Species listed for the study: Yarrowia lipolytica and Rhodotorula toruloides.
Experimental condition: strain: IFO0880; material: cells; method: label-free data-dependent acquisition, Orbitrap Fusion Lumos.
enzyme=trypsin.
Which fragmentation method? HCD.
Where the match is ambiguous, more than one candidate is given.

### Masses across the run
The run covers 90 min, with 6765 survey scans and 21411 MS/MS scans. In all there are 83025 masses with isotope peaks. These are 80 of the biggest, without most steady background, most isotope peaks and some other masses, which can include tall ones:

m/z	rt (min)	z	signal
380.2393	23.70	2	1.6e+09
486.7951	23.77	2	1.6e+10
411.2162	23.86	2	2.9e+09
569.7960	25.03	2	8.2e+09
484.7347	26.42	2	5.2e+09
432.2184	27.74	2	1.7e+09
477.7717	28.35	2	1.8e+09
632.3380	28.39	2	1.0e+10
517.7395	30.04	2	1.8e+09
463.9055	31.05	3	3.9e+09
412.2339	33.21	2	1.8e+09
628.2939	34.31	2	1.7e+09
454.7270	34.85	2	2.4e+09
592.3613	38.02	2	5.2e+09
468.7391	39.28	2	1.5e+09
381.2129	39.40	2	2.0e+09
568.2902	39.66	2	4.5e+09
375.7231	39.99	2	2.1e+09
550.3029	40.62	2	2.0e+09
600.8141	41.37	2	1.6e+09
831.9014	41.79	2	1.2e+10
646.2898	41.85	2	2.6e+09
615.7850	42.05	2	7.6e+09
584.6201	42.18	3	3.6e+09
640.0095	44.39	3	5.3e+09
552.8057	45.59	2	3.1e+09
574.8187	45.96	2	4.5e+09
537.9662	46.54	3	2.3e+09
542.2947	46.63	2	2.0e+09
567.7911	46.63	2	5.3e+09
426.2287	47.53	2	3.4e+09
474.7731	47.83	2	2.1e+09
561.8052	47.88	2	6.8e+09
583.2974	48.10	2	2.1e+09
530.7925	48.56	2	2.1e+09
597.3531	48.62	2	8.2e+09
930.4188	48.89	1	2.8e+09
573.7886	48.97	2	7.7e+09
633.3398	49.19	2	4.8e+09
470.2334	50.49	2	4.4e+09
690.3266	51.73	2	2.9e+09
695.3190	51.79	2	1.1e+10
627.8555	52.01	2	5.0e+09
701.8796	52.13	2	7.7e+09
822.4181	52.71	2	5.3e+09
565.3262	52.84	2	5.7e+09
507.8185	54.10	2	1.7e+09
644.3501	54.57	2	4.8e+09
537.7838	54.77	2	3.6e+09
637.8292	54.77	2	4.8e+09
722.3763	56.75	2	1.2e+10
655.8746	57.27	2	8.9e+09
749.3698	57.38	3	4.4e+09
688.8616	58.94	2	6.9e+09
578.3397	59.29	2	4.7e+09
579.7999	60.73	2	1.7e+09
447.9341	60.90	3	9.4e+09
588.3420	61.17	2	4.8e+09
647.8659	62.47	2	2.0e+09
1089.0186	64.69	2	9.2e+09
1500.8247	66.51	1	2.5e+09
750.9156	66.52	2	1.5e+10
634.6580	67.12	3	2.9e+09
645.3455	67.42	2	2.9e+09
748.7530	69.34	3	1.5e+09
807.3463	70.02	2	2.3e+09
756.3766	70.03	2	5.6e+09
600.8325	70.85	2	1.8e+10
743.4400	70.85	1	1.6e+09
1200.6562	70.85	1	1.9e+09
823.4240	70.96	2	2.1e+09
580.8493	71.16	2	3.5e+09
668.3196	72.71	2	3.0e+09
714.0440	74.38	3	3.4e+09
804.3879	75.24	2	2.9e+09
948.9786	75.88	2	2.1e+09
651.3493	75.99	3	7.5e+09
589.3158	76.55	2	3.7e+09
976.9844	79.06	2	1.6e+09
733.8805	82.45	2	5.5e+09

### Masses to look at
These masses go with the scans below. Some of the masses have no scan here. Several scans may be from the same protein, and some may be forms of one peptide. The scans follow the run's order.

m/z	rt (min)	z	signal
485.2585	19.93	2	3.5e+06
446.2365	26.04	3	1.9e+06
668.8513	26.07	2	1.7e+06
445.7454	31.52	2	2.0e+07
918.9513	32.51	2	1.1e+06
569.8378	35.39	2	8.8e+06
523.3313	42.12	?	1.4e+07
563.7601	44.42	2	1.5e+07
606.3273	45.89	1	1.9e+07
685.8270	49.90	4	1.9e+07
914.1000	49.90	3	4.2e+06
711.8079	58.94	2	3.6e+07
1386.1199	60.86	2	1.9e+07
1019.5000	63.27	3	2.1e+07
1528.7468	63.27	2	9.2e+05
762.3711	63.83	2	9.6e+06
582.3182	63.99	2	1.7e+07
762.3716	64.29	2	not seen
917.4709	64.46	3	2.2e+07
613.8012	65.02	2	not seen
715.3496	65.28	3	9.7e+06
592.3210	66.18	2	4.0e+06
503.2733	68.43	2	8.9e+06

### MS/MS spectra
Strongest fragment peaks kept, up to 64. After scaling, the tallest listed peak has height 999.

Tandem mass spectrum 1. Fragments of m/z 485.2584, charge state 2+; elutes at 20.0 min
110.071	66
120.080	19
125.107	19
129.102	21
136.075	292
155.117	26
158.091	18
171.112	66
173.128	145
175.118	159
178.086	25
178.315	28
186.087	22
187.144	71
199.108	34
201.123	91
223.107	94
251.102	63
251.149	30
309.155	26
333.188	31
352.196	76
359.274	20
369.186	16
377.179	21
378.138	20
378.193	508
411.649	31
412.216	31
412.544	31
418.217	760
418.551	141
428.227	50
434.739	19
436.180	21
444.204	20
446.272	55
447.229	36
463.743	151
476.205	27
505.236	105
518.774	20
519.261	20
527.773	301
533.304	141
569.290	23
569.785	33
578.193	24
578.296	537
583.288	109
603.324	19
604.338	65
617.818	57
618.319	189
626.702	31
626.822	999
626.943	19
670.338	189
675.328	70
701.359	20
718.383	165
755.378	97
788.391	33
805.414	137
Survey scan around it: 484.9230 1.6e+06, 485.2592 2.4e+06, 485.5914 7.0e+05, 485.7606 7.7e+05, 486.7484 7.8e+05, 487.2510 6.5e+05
Sequences that fit:
1. TLHLQSDR	0.90
Protein: Nucleolar rRNA processing-related protein (AAT19DRAFT_14889, A0A2T0A9E1)
Assigned peaks: immonium H 110.071, y_1-NH3 158.091, y_1 175.118, a_2 187.144, b_3 352.196, y_6-H2O^2 369.186, y_3 377.179, y_6^2 378.193, y_7^2 434.739, y_4 505.236, y_5 618.319, y_6 755.378
Probable second peptide in the scan: YSNASLASR (2+, m/z 484.74): b_2 251.102, y_3 333.188, b_4 436.180, y_4 446.272, y_5 533.304, y_6 604.338, y_7 718.383, y_8 805.414

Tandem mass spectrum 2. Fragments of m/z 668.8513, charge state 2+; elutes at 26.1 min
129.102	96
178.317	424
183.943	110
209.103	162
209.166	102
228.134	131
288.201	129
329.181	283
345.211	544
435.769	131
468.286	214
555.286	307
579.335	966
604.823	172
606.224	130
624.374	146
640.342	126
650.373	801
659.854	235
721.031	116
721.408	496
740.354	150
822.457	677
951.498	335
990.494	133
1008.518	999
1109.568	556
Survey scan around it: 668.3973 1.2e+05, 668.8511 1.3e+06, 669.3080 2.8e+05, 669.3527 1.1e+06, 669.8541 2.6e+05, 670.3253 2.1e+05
Sequences that fit:
1. GAVTGETAAPGHLR	0.99
Protein: General stress protein FMN-binding split barrel domain-containing protein (AAT19DRAFT_13321, A0A2T0AE66)
Assigned peaks: b_3 228.134, y_2 288.201, b_4 329.181, y_11^2 555.286, y_5 579.335, y_12^2 604.823, y_13^2 640.342, y_6 650.373, y_7 721.408, b_9-H2O 740.354, y_8 822.457, y_9 951.498, y_10 1008.518, y_11 1109.568

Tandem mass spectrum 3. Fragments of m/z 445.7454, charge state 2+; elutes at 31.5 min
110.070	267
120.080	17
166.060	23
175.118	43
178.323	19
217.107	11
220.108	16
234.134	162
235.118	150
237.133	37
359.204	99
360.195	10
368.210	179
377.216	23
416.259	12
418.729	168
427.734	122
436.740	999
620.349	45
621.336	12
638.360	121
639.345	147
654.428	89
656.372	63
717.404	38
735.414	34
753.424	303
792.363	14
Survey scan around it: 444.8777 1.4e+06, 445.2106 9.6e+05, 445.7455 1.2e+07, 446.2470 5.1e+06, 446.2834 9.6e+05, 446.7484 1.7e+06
Sequences that fit:
1. HPVTPSPR	0.60
2. something unlisted	0.40
Protein: Uncharacterized protein (YALI1_C19123g, A0A1D8NB12, Yarrowia lipolytica), if the peptide is right
Assigned peaks: immonium H 110.070, y_1 175.118, b_2-H2O 217.107, b_2 235.118, y_3 359.204, y_7-H2O^2 368.210, y_7^2 377.216, p-H2O^2 436.740, y_6-H2O 638.360, y_6-NH3 639.345, y_6 656.372, y_7-H2O 735.414, y_7 753.424

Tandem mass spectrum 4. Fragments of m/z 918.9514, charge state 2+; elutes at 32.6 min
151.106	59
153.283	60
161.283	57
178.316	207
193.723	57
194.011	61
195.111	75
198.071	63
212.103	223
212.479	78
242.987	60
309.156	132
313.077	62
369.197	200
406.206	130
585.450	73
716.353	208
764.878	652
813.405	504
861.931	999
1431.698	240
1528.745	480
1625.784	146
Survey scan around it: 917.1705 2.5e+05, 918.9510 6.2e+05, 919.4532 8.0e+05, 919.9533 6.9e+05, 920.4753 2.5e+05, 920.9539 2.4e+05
Sequences that fit:
1. GGPPPPPTGGSGSPPIN(+0.98)GHR	0.80
2. something unlisted	0.20
Protein: FGENESH: predicted gene_6.66 protein (FGENESH: predicted gene_6.66, A0A0K3CEE3), if the peptide is right
Assigned peaks: int. PP 195.111, b_3 212.103, b_4 309.156, y_3 369.197, b_5 406.206, y_15^2 716.353, y_16^2 764.878, y_17^2 813.405, y_18^2 861.931, y_15 1431.698, y_16 1528.745, y_17 1625.784

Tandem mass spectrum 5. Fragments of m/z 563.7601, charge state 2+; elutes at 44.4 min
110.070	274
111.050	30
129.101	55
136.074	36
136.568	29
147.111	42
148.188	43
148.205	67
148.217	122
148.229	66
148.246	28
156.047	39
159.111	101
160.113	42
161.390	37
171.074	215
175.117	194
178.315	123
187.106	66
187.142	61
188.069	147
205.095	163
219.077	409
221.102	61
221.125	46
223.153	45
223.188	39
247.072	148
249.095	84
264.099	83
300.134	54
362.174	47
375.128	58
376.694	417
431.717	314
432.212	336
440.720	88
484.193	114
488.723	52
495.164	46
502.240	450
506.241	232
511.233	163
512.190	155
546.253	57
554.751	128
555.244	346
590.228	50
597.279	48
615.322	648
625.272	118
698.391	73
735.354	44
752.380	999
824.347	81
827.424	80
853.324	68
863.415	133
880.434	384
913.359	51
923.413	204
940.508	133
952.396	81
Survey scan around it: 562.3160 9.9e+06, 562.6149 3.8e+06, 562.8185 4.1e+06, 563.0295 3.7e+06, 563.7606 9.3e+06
Sequences that fit:
1. DMQHLC(+125.05)VR	0.99
Protein: Putative Kex protein (FGENESH: predicted gene_7.289, A0A0K3CGF7)
Assigned peaks: immonium H 110.070, y_1 175.117, a_2 219.077, b_2 247.072, b_3 375.128, y_5^2 376.694, y_6-NH3^2 432.212, y_6^2 440.720, a_4 484.193, b_4-NH3 495.164, y_3 502.240, y_7^2 506.241, b_4 512.190, p-H2O^2 554.751, p-NH3^2 555.244, a_5 597.279, y_4 615.322, b_5 625.272, y_5-NH3 735.354, y_5 752.380, b_6 853.324, y_6-NH3 863.415, y_6 880.434, b_7 952.396

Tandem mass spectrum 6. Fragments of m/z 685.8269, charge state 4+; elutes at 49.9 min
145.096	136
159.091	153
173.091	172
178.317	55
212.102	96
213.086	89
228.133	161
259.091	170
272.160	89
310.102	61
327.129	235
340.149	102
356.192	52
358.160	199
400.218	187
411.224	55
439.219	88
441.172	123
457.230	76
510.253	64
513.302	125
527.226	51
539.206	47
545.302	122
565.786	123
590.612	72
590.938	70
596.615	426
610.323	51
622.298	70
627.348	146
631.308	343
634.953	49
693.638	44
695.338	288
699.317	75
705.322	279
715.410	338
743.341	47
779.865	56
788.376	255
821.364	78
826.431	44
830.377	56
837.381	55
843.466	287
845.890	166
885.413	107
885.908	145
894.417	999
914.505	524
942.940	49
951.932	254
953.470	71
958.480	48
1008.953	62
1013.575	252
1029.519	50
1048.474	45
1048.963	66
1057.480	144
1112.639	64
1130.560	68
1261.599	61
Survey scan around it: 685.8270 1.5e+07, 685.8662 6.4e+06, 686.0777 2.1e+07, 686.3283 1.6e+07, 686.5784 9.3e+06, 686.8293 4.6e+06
Sequences that fit:
1. TAVQINPNDPDWQMTASGRPYNHK	0.99
Protein: Putative Kex protein (FGENESH: predicted gene_7.289, A0A0K3CGF7)
Assigned peaks: a_2 145.096, immonium W 159.091, b_2 173.091, int. NP 212.102, int. DP 213.086, int. VQ 228.133, b_3 272.160, int. PND 327.129, int. QIN 356.192, b_4 400.218, int. NPND 441.172, b_5 513.302, int. PDWQ 527.226, int. PNDPD 539.206, y_10^2 565.786, y_15^3 596.615, b_6-NH3 610.323, y_11-H2O^2 622.298, b_6 627.348, y_11^2 631.308, y_16^3 634.953, y_12^2 695.338, y_18^3 705.322, y_19^3 743.341, y_13-NH3^2 779.865, y_13^2 788.376, y_14-NH3^2 837.381, y_14^2 845.890, y_15-H2O^2 885.413, y_15-NH3^2 885.908, y_15^2 894.417, y_16^2 951.932, b_9 953.470, y_8 958.480, y_17^2 1008.953, y_9 1029.519, y_18-H2O^2 1048.474, y_18-NH3^2 1048.963, y_18^2 1057.480, y_10 1130.560, y_11 1261.599
Probable second peptide in the scan: EEVVAQGIELQR (2+, m/z 685.87): b_2 259.091, b_3 358.160, b_4 457.230, y_4 545.302, y_6 715.410, b_8 826.431, y_7 843.466, y_8 914.505, y_9 1013.575, y_10 1112.639

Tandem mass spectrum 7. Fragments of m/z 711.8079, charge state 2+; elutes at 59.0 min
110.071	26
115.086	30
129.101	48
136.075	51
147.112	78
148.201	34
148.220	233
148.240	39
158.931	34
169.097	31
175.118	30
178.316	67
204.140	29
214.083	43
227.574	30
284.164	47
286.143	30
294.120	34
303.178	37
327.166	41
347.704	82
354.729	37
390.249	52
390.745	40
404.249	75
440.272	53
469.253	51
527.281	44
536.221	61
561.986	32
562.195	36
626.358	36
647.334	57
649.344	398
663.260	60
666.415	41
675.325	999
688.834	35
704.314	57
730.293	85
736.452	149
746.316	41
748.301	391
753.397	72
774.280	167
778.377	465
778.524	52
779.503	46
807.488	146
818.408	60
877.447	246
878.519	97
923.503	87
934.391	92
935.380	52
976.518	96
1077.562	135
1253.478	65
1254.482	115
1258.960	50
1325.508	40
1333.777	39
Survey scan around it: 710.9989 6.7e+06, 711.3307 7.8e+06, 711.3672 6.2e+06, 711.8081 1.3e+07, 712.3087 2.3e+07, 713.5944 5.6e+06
Sequences that fit: unassigned

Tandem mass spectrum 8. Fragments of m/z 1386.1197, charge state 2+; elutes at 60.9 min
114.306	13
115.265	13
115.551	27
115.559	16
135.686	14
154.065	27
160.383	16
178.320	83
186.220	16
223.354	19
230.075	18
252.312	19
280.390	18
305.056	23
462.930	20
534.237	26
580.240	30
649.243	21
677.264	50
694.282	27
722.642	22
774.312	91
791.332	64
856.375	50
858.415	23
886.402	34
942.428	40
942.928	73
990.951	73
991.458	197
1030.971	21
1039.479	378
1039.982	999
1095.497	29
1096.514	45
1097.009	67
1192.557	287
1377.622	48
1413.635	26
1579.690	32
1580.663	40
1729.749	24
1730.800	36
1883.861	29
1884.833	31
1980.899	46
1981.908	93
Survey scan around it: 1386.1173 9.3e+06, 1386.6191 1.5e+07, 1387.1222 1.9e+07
Sequences that fit:
1. GPFYDNPPPGPYGGYPPAASSSGEYAR	0.90
Protein: FGENESH: predicted gene_6.66 protein (FGENESH: predicted gene_6.66, A0A0K3CEE3)
Assigned peaks: int. DN 230.075, b_5 580.240, b_6-NH3 677.264, b_6 694.282, b_7-NH3 774.312, b_7 791.332, y_8 856.375, y_19^2 942.428, y_19^2+i 942.928, y_20^2 990.951, y_21-NH3^2 1030.971, y_21^2 1039.479, y_11 1095.497, y_22^2 1096.514, y_22^2+i 1097.009, y_12 1192.557, p-NH3^2 1377.622, b_15 1579.690, y_19 1883.861, y_20 1980.899, y_20+i 1981.908

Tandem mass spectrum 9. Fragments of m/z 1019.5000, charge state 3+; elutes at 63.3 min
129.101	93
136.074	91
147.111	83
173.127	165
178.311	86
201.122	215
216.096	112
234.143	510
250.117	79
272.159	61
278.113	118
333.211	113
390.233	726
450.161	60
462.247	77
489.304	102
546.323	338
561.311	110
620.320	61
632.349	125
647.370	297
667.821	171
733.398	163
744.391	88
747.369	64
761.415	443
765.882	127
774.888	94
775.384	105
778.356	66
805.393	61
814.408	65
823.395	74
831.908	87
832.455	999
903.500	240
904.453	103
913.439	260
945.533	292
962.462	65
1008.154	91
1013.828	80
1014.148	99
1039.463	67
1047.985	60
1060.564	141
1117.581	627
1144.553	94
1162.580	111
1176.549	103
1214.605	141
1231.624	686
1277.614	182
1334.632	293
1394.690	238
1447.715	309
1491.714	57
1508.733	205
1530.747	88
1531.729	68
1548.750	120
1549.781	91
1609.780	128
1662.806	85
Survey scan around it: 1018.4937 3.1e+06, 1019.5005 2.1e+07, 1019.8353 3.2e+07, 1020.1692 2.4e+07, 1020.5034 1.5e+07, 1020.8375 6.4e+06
Sequences that fit:
1. SLAPNHLVADGSDGLTNYNGDLANTGVGVSK	0.99
Protein: H/ACA ribonucleoprotein complex subunit GAR1 (Rt10032_c02g0663, A0A511K9L0)
Assigned peaks: y_1-H2O 129.101, immonium Y 136.074, y_1 147.111, a_2 173.127, b_2 201.122, int. TN 216.096, y_2 234.143, int. NY-CO 250.117, b_3 272.159, int. NY 278.113, y_3 333.211, y_4 390.233, int. YNGD 450.161, int. PNHL 462.247, y_5 489.304, y_6 546.323, int. PNHLV 561.311, b_6 620.320, int. PNHLVA 632.349, y_7 647.370, b_14^2 667.821, b_7 733.398, y_8-NH3 744.391, y_8 761.415, b_16-H2O^2 765.882, b_16^2 774.888, b_16^2+i 775.384, y_16^2 805.393, b_17-NH3^2 823.395, b_17^2 831.908, b_8 832.455, b_9 903.500, b_18^2 913.439, y_10 945.533, p-NH3^3 1013.828, b_21-NH3^2 1047.985, y_11 1060.564, y_12 1117.581, b_12 1162.580, y_13-NH3 1214.605, y_13 1231.624, b_13 1277.614, b_14 1334.632, y_14 1394.690, b_15 1447.715, y_15-NH3 1491.714, y_15 1508.733, b_16-H2O 1530.747, b_16-NH3 1531.729, b_16 1548.750, y_16 1609.780, b_17 1662.806

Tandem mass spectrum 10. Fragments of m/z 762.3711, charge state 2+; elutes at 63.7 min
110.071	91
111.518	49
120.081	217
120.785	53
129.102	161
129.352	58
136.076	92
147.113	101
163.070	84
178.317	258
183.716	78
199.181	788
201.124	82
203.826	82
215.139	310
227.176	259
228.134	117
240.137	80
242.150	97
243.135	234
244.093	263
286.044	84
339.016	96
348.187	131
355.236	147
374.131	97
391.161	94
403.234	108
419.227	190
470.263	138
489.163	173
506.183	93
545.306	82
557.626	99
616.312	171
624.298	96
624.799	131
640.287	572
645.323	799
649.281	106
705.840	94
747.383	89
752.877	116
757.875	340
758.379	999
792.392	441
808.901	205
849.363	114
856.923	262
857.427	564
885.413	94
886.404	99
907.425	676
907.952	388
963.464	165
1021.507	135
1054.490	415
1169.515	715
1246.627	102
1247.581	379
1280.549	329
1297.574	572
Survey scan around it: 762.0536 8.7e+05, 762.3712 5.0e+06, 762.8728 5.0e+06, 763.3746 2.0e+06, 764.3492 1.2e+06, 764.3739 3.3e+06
Sequences that fit:
1. LIQDFDFPEASNK	0.99
Protein: Nucleolar rRNA processing-related protein (AAT19DRAFT_14889, A0A2T0A9E1)
Assigned peaks: immonium F 120.081, y_1-H2O 129.102, y_1 147.113, a_2 199.181, b_2 227.176, int. IQ 242.150, int. QD 244.093, y_3 348.187, b_3 355.236, int. QDF 391.161, y_4 419.227, b_4 470.263, y_11-H2O^2 640.287, y_6 645.323, y_12^2 705.840, y_7 792.392, y_8 907.425, y_9 1054.490, y_10 1169.515, y_11-NH3 1280.549, y_11 1297.574

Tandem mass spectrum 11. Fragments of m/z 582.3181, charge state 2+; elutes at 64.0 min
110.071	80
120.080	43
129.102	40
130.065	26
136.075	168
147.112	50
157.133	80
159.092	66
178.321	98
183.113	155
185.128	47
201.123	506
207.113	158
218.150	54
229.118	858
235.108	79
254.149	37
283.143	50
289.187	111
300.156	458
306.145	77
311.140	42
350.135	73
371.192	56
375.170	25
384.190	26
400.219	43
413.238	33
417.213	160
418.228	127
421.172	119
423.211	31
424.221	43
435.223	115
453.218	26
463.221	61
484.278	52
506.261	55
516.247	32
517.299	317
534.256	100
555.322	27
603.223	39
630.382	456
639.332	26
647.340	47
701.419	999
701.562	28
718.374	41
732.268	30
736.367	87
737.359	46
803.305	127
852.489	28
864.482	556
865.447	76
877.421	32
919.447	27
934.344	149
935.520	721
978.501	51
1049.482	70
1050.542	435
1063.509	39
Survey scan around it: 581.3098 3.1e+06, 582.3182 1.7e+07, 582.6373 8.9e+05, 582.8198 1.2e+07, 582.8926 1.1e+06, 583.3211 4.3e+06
Sequences that fit:
1. LDAYAIVEAAK	0.99
Protein: Putative Kex protein (FGENESH: predicted gene_7.289, A0A0K3CGF7)
Assigned peaks: y_1-H2O 129.102, immonium Y 136.075, y_1 147.112, int. AI-CO 157.133, int. AI 185.128, a_2 201.123, int. AY-CO 207.113, y_2 218.150, b_2 229.118, int. AY 235.108, y_3 289.187, b_3 300.156, int. AYA 306.145, int. DAY 350.135, int. VEAA 371.192, y_4-H2O 400.219, int. AIVE 413.238, y_4 418.228, int. DAYA 421.172, a_4 435.223, b_4 463.221, a_5 506.261, b_5-H2O 516.247, y_5 517.299, b_5 534.256, y_6 630.382, b_6 647.340, y_7 701.419, y_8 864.482, y_9 935.520, y_10 1050.542

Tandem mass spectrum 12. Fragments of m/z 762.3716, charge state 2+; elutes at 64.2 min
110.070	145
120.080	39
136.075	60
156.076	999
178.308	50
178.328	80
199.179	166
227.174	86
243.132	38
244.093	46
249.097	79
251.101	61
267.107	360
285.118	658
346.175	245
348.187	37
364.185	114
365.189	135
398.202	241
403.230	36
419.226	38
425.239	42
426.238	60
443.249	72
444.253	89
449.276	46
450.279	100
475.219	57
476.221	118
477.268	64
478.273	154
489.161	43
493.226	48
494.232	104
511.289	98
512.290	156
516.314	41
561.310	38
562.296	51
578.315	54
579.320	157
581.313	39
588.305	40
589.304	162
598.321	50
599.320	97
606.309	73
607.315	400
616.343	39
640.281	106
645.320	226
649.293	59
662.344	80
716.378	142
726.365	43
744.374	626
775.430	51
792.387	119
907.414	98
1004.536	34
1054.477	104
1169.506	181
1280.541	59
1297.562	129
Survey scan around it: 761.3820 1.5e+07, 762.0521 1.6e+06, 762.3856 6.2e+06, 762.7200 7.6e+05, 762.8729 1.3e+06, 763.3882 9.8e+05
The same precursor as scan 10 and at about the same time. Recurring here: scan 10's y_3, y_4, y_6, y_7, y_8, y_9, y_10 and y_11.
Sequences that fit:
1. LIQDFDFPEASNK	0.99
Protein: Nucleolar rRNA processing-related protein (AAT19DRAFT_14889, A0A2T0A9E1)
Assigned peaks: immonium F 120.080, a_2 199.179, b_2 227.174, y_3 348.187, y_4 419.226, b_5-H2O 599.320, y_11-H2O^2 640.281, y_6 645.320, y_11^2 649.293, y_7 792.387, y_8 907.414, y_9 1054.477, y_10 1169.506, y_11-NH3 1280.541, y_11 1297.562

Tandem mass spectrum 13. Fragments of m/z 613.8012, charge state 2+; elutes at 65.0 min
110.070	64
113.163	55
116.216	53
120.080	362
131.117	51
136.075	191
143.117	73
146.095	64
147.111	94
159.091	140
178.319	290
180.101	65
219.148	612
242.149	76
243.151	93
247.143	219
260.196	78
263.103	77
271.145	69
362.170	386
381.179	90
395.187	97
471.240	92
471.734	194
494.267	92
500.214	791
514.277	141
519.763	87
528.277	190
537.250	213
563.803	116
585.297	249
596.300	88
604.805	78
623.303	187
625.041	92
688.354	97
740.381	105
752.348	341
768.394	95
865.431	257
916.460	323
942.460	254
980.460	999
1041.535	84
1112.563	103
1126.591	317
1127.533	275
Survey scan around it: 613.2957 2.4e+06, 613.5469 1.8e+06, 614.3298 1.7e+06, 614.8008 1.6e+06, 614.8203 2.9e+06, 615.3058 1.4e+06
Sequences that fit:
1. VFDLEELSM(+15.99)K	0.99
Protein: Nucleolar rRNA processing-related protein (AAT19DRAFT_14889, A0A2T0A9E1)
Assigned peaks: immonium F 120.080, y_1 147.111, a_2 219.148, b_2 247.143, int. FD 263.103, b_3 362.170, y_3 381.179, y_4 494.267, y_5 623.303, y_6-CH4SO 688.354, y_6 752.348, y_7 865.431, y_8-CH4SO 916.460, y_8 980.460, y_9 1127.533

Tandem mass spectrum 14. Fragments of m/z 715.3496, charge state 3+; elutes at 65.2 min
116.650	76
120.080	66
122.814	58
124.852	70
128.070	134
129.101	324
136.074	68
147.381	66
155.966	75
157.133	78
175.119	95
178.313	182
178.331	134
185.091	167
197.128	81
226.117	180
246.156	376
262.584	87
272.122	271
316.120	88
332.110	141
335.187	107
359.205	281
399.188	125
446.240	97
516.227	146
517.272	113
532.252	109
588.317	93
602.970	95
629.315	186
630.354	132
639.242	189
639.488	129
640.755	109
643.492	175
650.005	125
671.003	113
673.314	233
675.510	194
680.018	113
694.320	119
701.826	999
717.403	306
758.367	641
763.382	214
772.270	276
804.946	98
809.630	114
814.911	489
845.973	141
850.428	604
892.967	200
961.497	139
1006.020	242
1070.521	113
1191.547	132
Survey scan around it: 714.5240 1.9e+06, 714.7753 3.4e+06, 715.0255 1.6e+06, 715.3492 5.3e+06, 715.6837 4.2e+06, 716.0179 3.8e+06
Sequences that fit: unassigned

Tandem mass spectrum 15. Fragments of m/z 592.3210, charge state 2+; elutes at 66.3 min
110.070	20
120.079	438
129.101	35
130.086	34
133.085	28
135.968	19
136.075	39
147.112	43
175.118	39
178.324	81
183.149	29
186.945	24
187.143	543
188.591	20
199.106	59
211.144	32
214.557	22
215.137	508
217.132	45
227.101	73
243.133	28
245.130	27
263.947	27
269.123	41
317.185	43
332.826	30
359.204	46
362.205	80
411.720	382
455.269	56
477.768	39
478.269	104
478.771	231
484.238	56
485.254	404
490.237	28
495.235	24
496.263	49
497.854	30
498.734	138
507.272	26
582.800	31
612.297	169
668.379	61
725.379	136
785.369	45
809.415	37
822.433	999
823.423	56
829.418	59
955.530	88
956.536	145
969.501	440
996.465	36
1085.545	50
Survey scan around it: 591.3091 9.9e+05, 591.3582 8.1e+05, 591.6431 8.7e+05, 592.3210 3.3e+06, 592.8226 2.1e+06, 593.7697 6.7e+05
Sequences that fit:
1. TLFPLGAYSSK	0.95
Protein: tRNA-5-taurinomethyluridine 2-sulfurtransferase (RHTO0S_07e08086g, A0A061AZX5)
Assigned peaks: immonium F 120.079, y_1-H2O 129.101, y_1-NH3 130.086, immonium Y 136.075, y_1 147.112, int. PL-CO 183.149, a_2 187.143, int. PL 211.144, b_2 215.137, int. FP-CO 217.132, int. FP 245.130, b_3 362.205, y_8^2 411.720, y_4 484.238, y_9^2 485.254, y_6 612.297, y_7 725.379, y_8 822.433, y_9 969.501

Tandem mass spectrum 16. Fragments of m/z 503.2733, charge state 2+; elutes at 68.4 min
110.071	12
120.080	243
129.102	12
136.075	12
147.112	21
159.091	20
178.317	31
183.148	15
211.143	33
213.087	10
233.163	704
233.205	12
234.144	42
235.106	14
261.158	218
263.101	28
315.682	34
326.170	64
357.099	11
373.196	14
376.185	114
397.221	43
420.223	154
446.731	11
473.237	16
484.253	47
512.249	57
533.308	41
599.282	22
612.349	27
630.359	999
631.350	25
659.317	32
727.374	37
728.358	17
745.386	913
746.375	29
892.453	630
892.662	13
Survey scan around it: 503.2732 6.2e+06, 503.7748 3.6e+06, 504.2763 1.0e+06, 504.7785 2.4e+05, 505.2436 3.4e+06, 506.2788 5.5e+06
Sequences that fit:
1. IFDPLWSK	0.98
Protein: Putative Kex protein (FGENESH: predicted gene_7.289, A0A0K3CGF7)
Assigned peaks: immonium F 120.080, y_1-H2O 129.102, y_1 147.112, immonium W 159.091, int. PL-CO 183.148, int. PL 211.143, int. DP 213.087, a_2 233.163, y_2 234.144, int. FD-CO 235.106, b_2 261.158, int. FD 263.101, y_5^2 315.682, int. DPL 326.170, y_6^2 373.196, b_3 376.185, int. PLW 397.221, y_3 420.223, y_7^2 446.731, b_4 473.237, int. PLWS 484.253, int. DPLW 512.249, y_4 533.308, y_5-H2O 612.349, y_5 630.359, y_6-H2O 727.374, y_6-NH3 728.358, y_6 745.386, y_7 892.453

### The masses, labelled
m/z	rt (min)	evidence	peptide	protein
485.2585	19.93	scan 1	TLHLQSDR	Nucleolar rRNA processing-related protein (A0A2T0A9E1)
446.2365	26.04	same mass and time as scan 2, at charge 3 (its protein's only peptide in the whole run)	GAVTGETAAPGHLR	General stress protein FMN-binding split barrel domain-containing protein (A0A2T0AE66) (rests on one peptide)
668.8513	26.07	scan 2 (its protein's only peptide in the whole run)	GAVTGETAAPGHLR	General stress protein FMN-binding split barrel domain-containing protein (A0A2T0AE66) (rests on one peptide)
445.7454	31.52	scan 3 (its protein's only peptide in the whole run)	HPVTPSPR (uncertain)	Uncharacterized protein (A0A1D8NB12), if the peptide is right (rests on one peptide)
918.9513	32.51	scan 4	GGPPPPPTGGSGSPPIN(+0.98)GHR (uncertain)	FGENESH: predicted gene_6.66 protein (A0A0K3CEE3), if the peptide is right
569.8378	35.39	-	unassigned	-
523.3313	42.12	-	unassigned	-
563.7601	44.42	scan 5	DMQHLC(+125.05)VR	Putative Kex protein (A0A0K3CGF7)
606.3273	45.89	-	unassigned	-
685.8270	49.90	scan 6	TAVQINPNDPDWQMTASGRPYNHK	Putative Kex protein (A0A0K3CGF7)
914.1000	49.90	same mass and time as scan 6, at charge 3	TAVQINPNDPDWQMTASGRPYNHK	Putative Kex protein (A0A0K3CGF7)
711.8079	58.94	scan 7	unassigned	-
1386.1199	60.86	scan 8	GPFYDNPPPGPYGGYPPAASSSGEYAR	FGENESH: predicted gene_6.66 protein (A0A0K3CEE3)
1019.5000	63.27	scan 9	SLAPNHLVADGSDGLTNYNGDLANTGVGVSK	H/ACA ribonucleoprotein complex subunit GAR1 (A0A511K9L0)
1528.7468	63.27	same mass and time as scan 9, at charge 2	SLAPNHLVADGSDGLTNYNGDLANTGVGVSK	H/ACA ribonucleoprotein complex subunit GAR1 (A0A511K9L0)
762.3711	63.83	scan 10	LIQDFDFPEASNK	Nucleolar rRNA processing-related protein (A0A2T0A9E1)
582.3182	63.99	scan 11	LDAYAIVEAAK	Putative Kex protein (A0A0K3CGF7)
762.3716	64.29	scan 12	LIQDFDFPEASNK	Nucleolar rRNA processing-related protein (A0A2T0A9E1)
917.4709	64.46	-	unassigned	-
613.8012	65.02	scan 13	VFDLEELSM(+15.99)K	Nucleolar rRNA processing-related protein (A0A2T0A9E1)
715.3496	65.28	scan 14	unassigned	-
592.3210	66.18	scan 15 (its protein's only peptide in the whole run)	TLFPLGAYSSK	tRNA-5-taurinomethyluridine 2-sulfurtransferase (A0A061AZX5) (rests on one peptide)
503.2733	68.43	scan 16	IFDPLWSK	Putative Kex protein (A0A0K3CGF7)

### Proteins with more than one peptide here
- Scans 1, 10, 12 and 13: 3 peptides of Nucleolar rRNA processing-related protein (AAT19DRAFT_14889, A0A2T0A9E1). These scans cover residues 58-70, 92-101 and 123-130 of its 836 residues.
- Scans 5, 6, 11 and 16: 4 peptides of Putative Kex protein (FGENESH: predicted gene_7.289, A0A0K3CGF7). These scans cover residues 241-248, 517-548 and 554-564 of its 986 residues.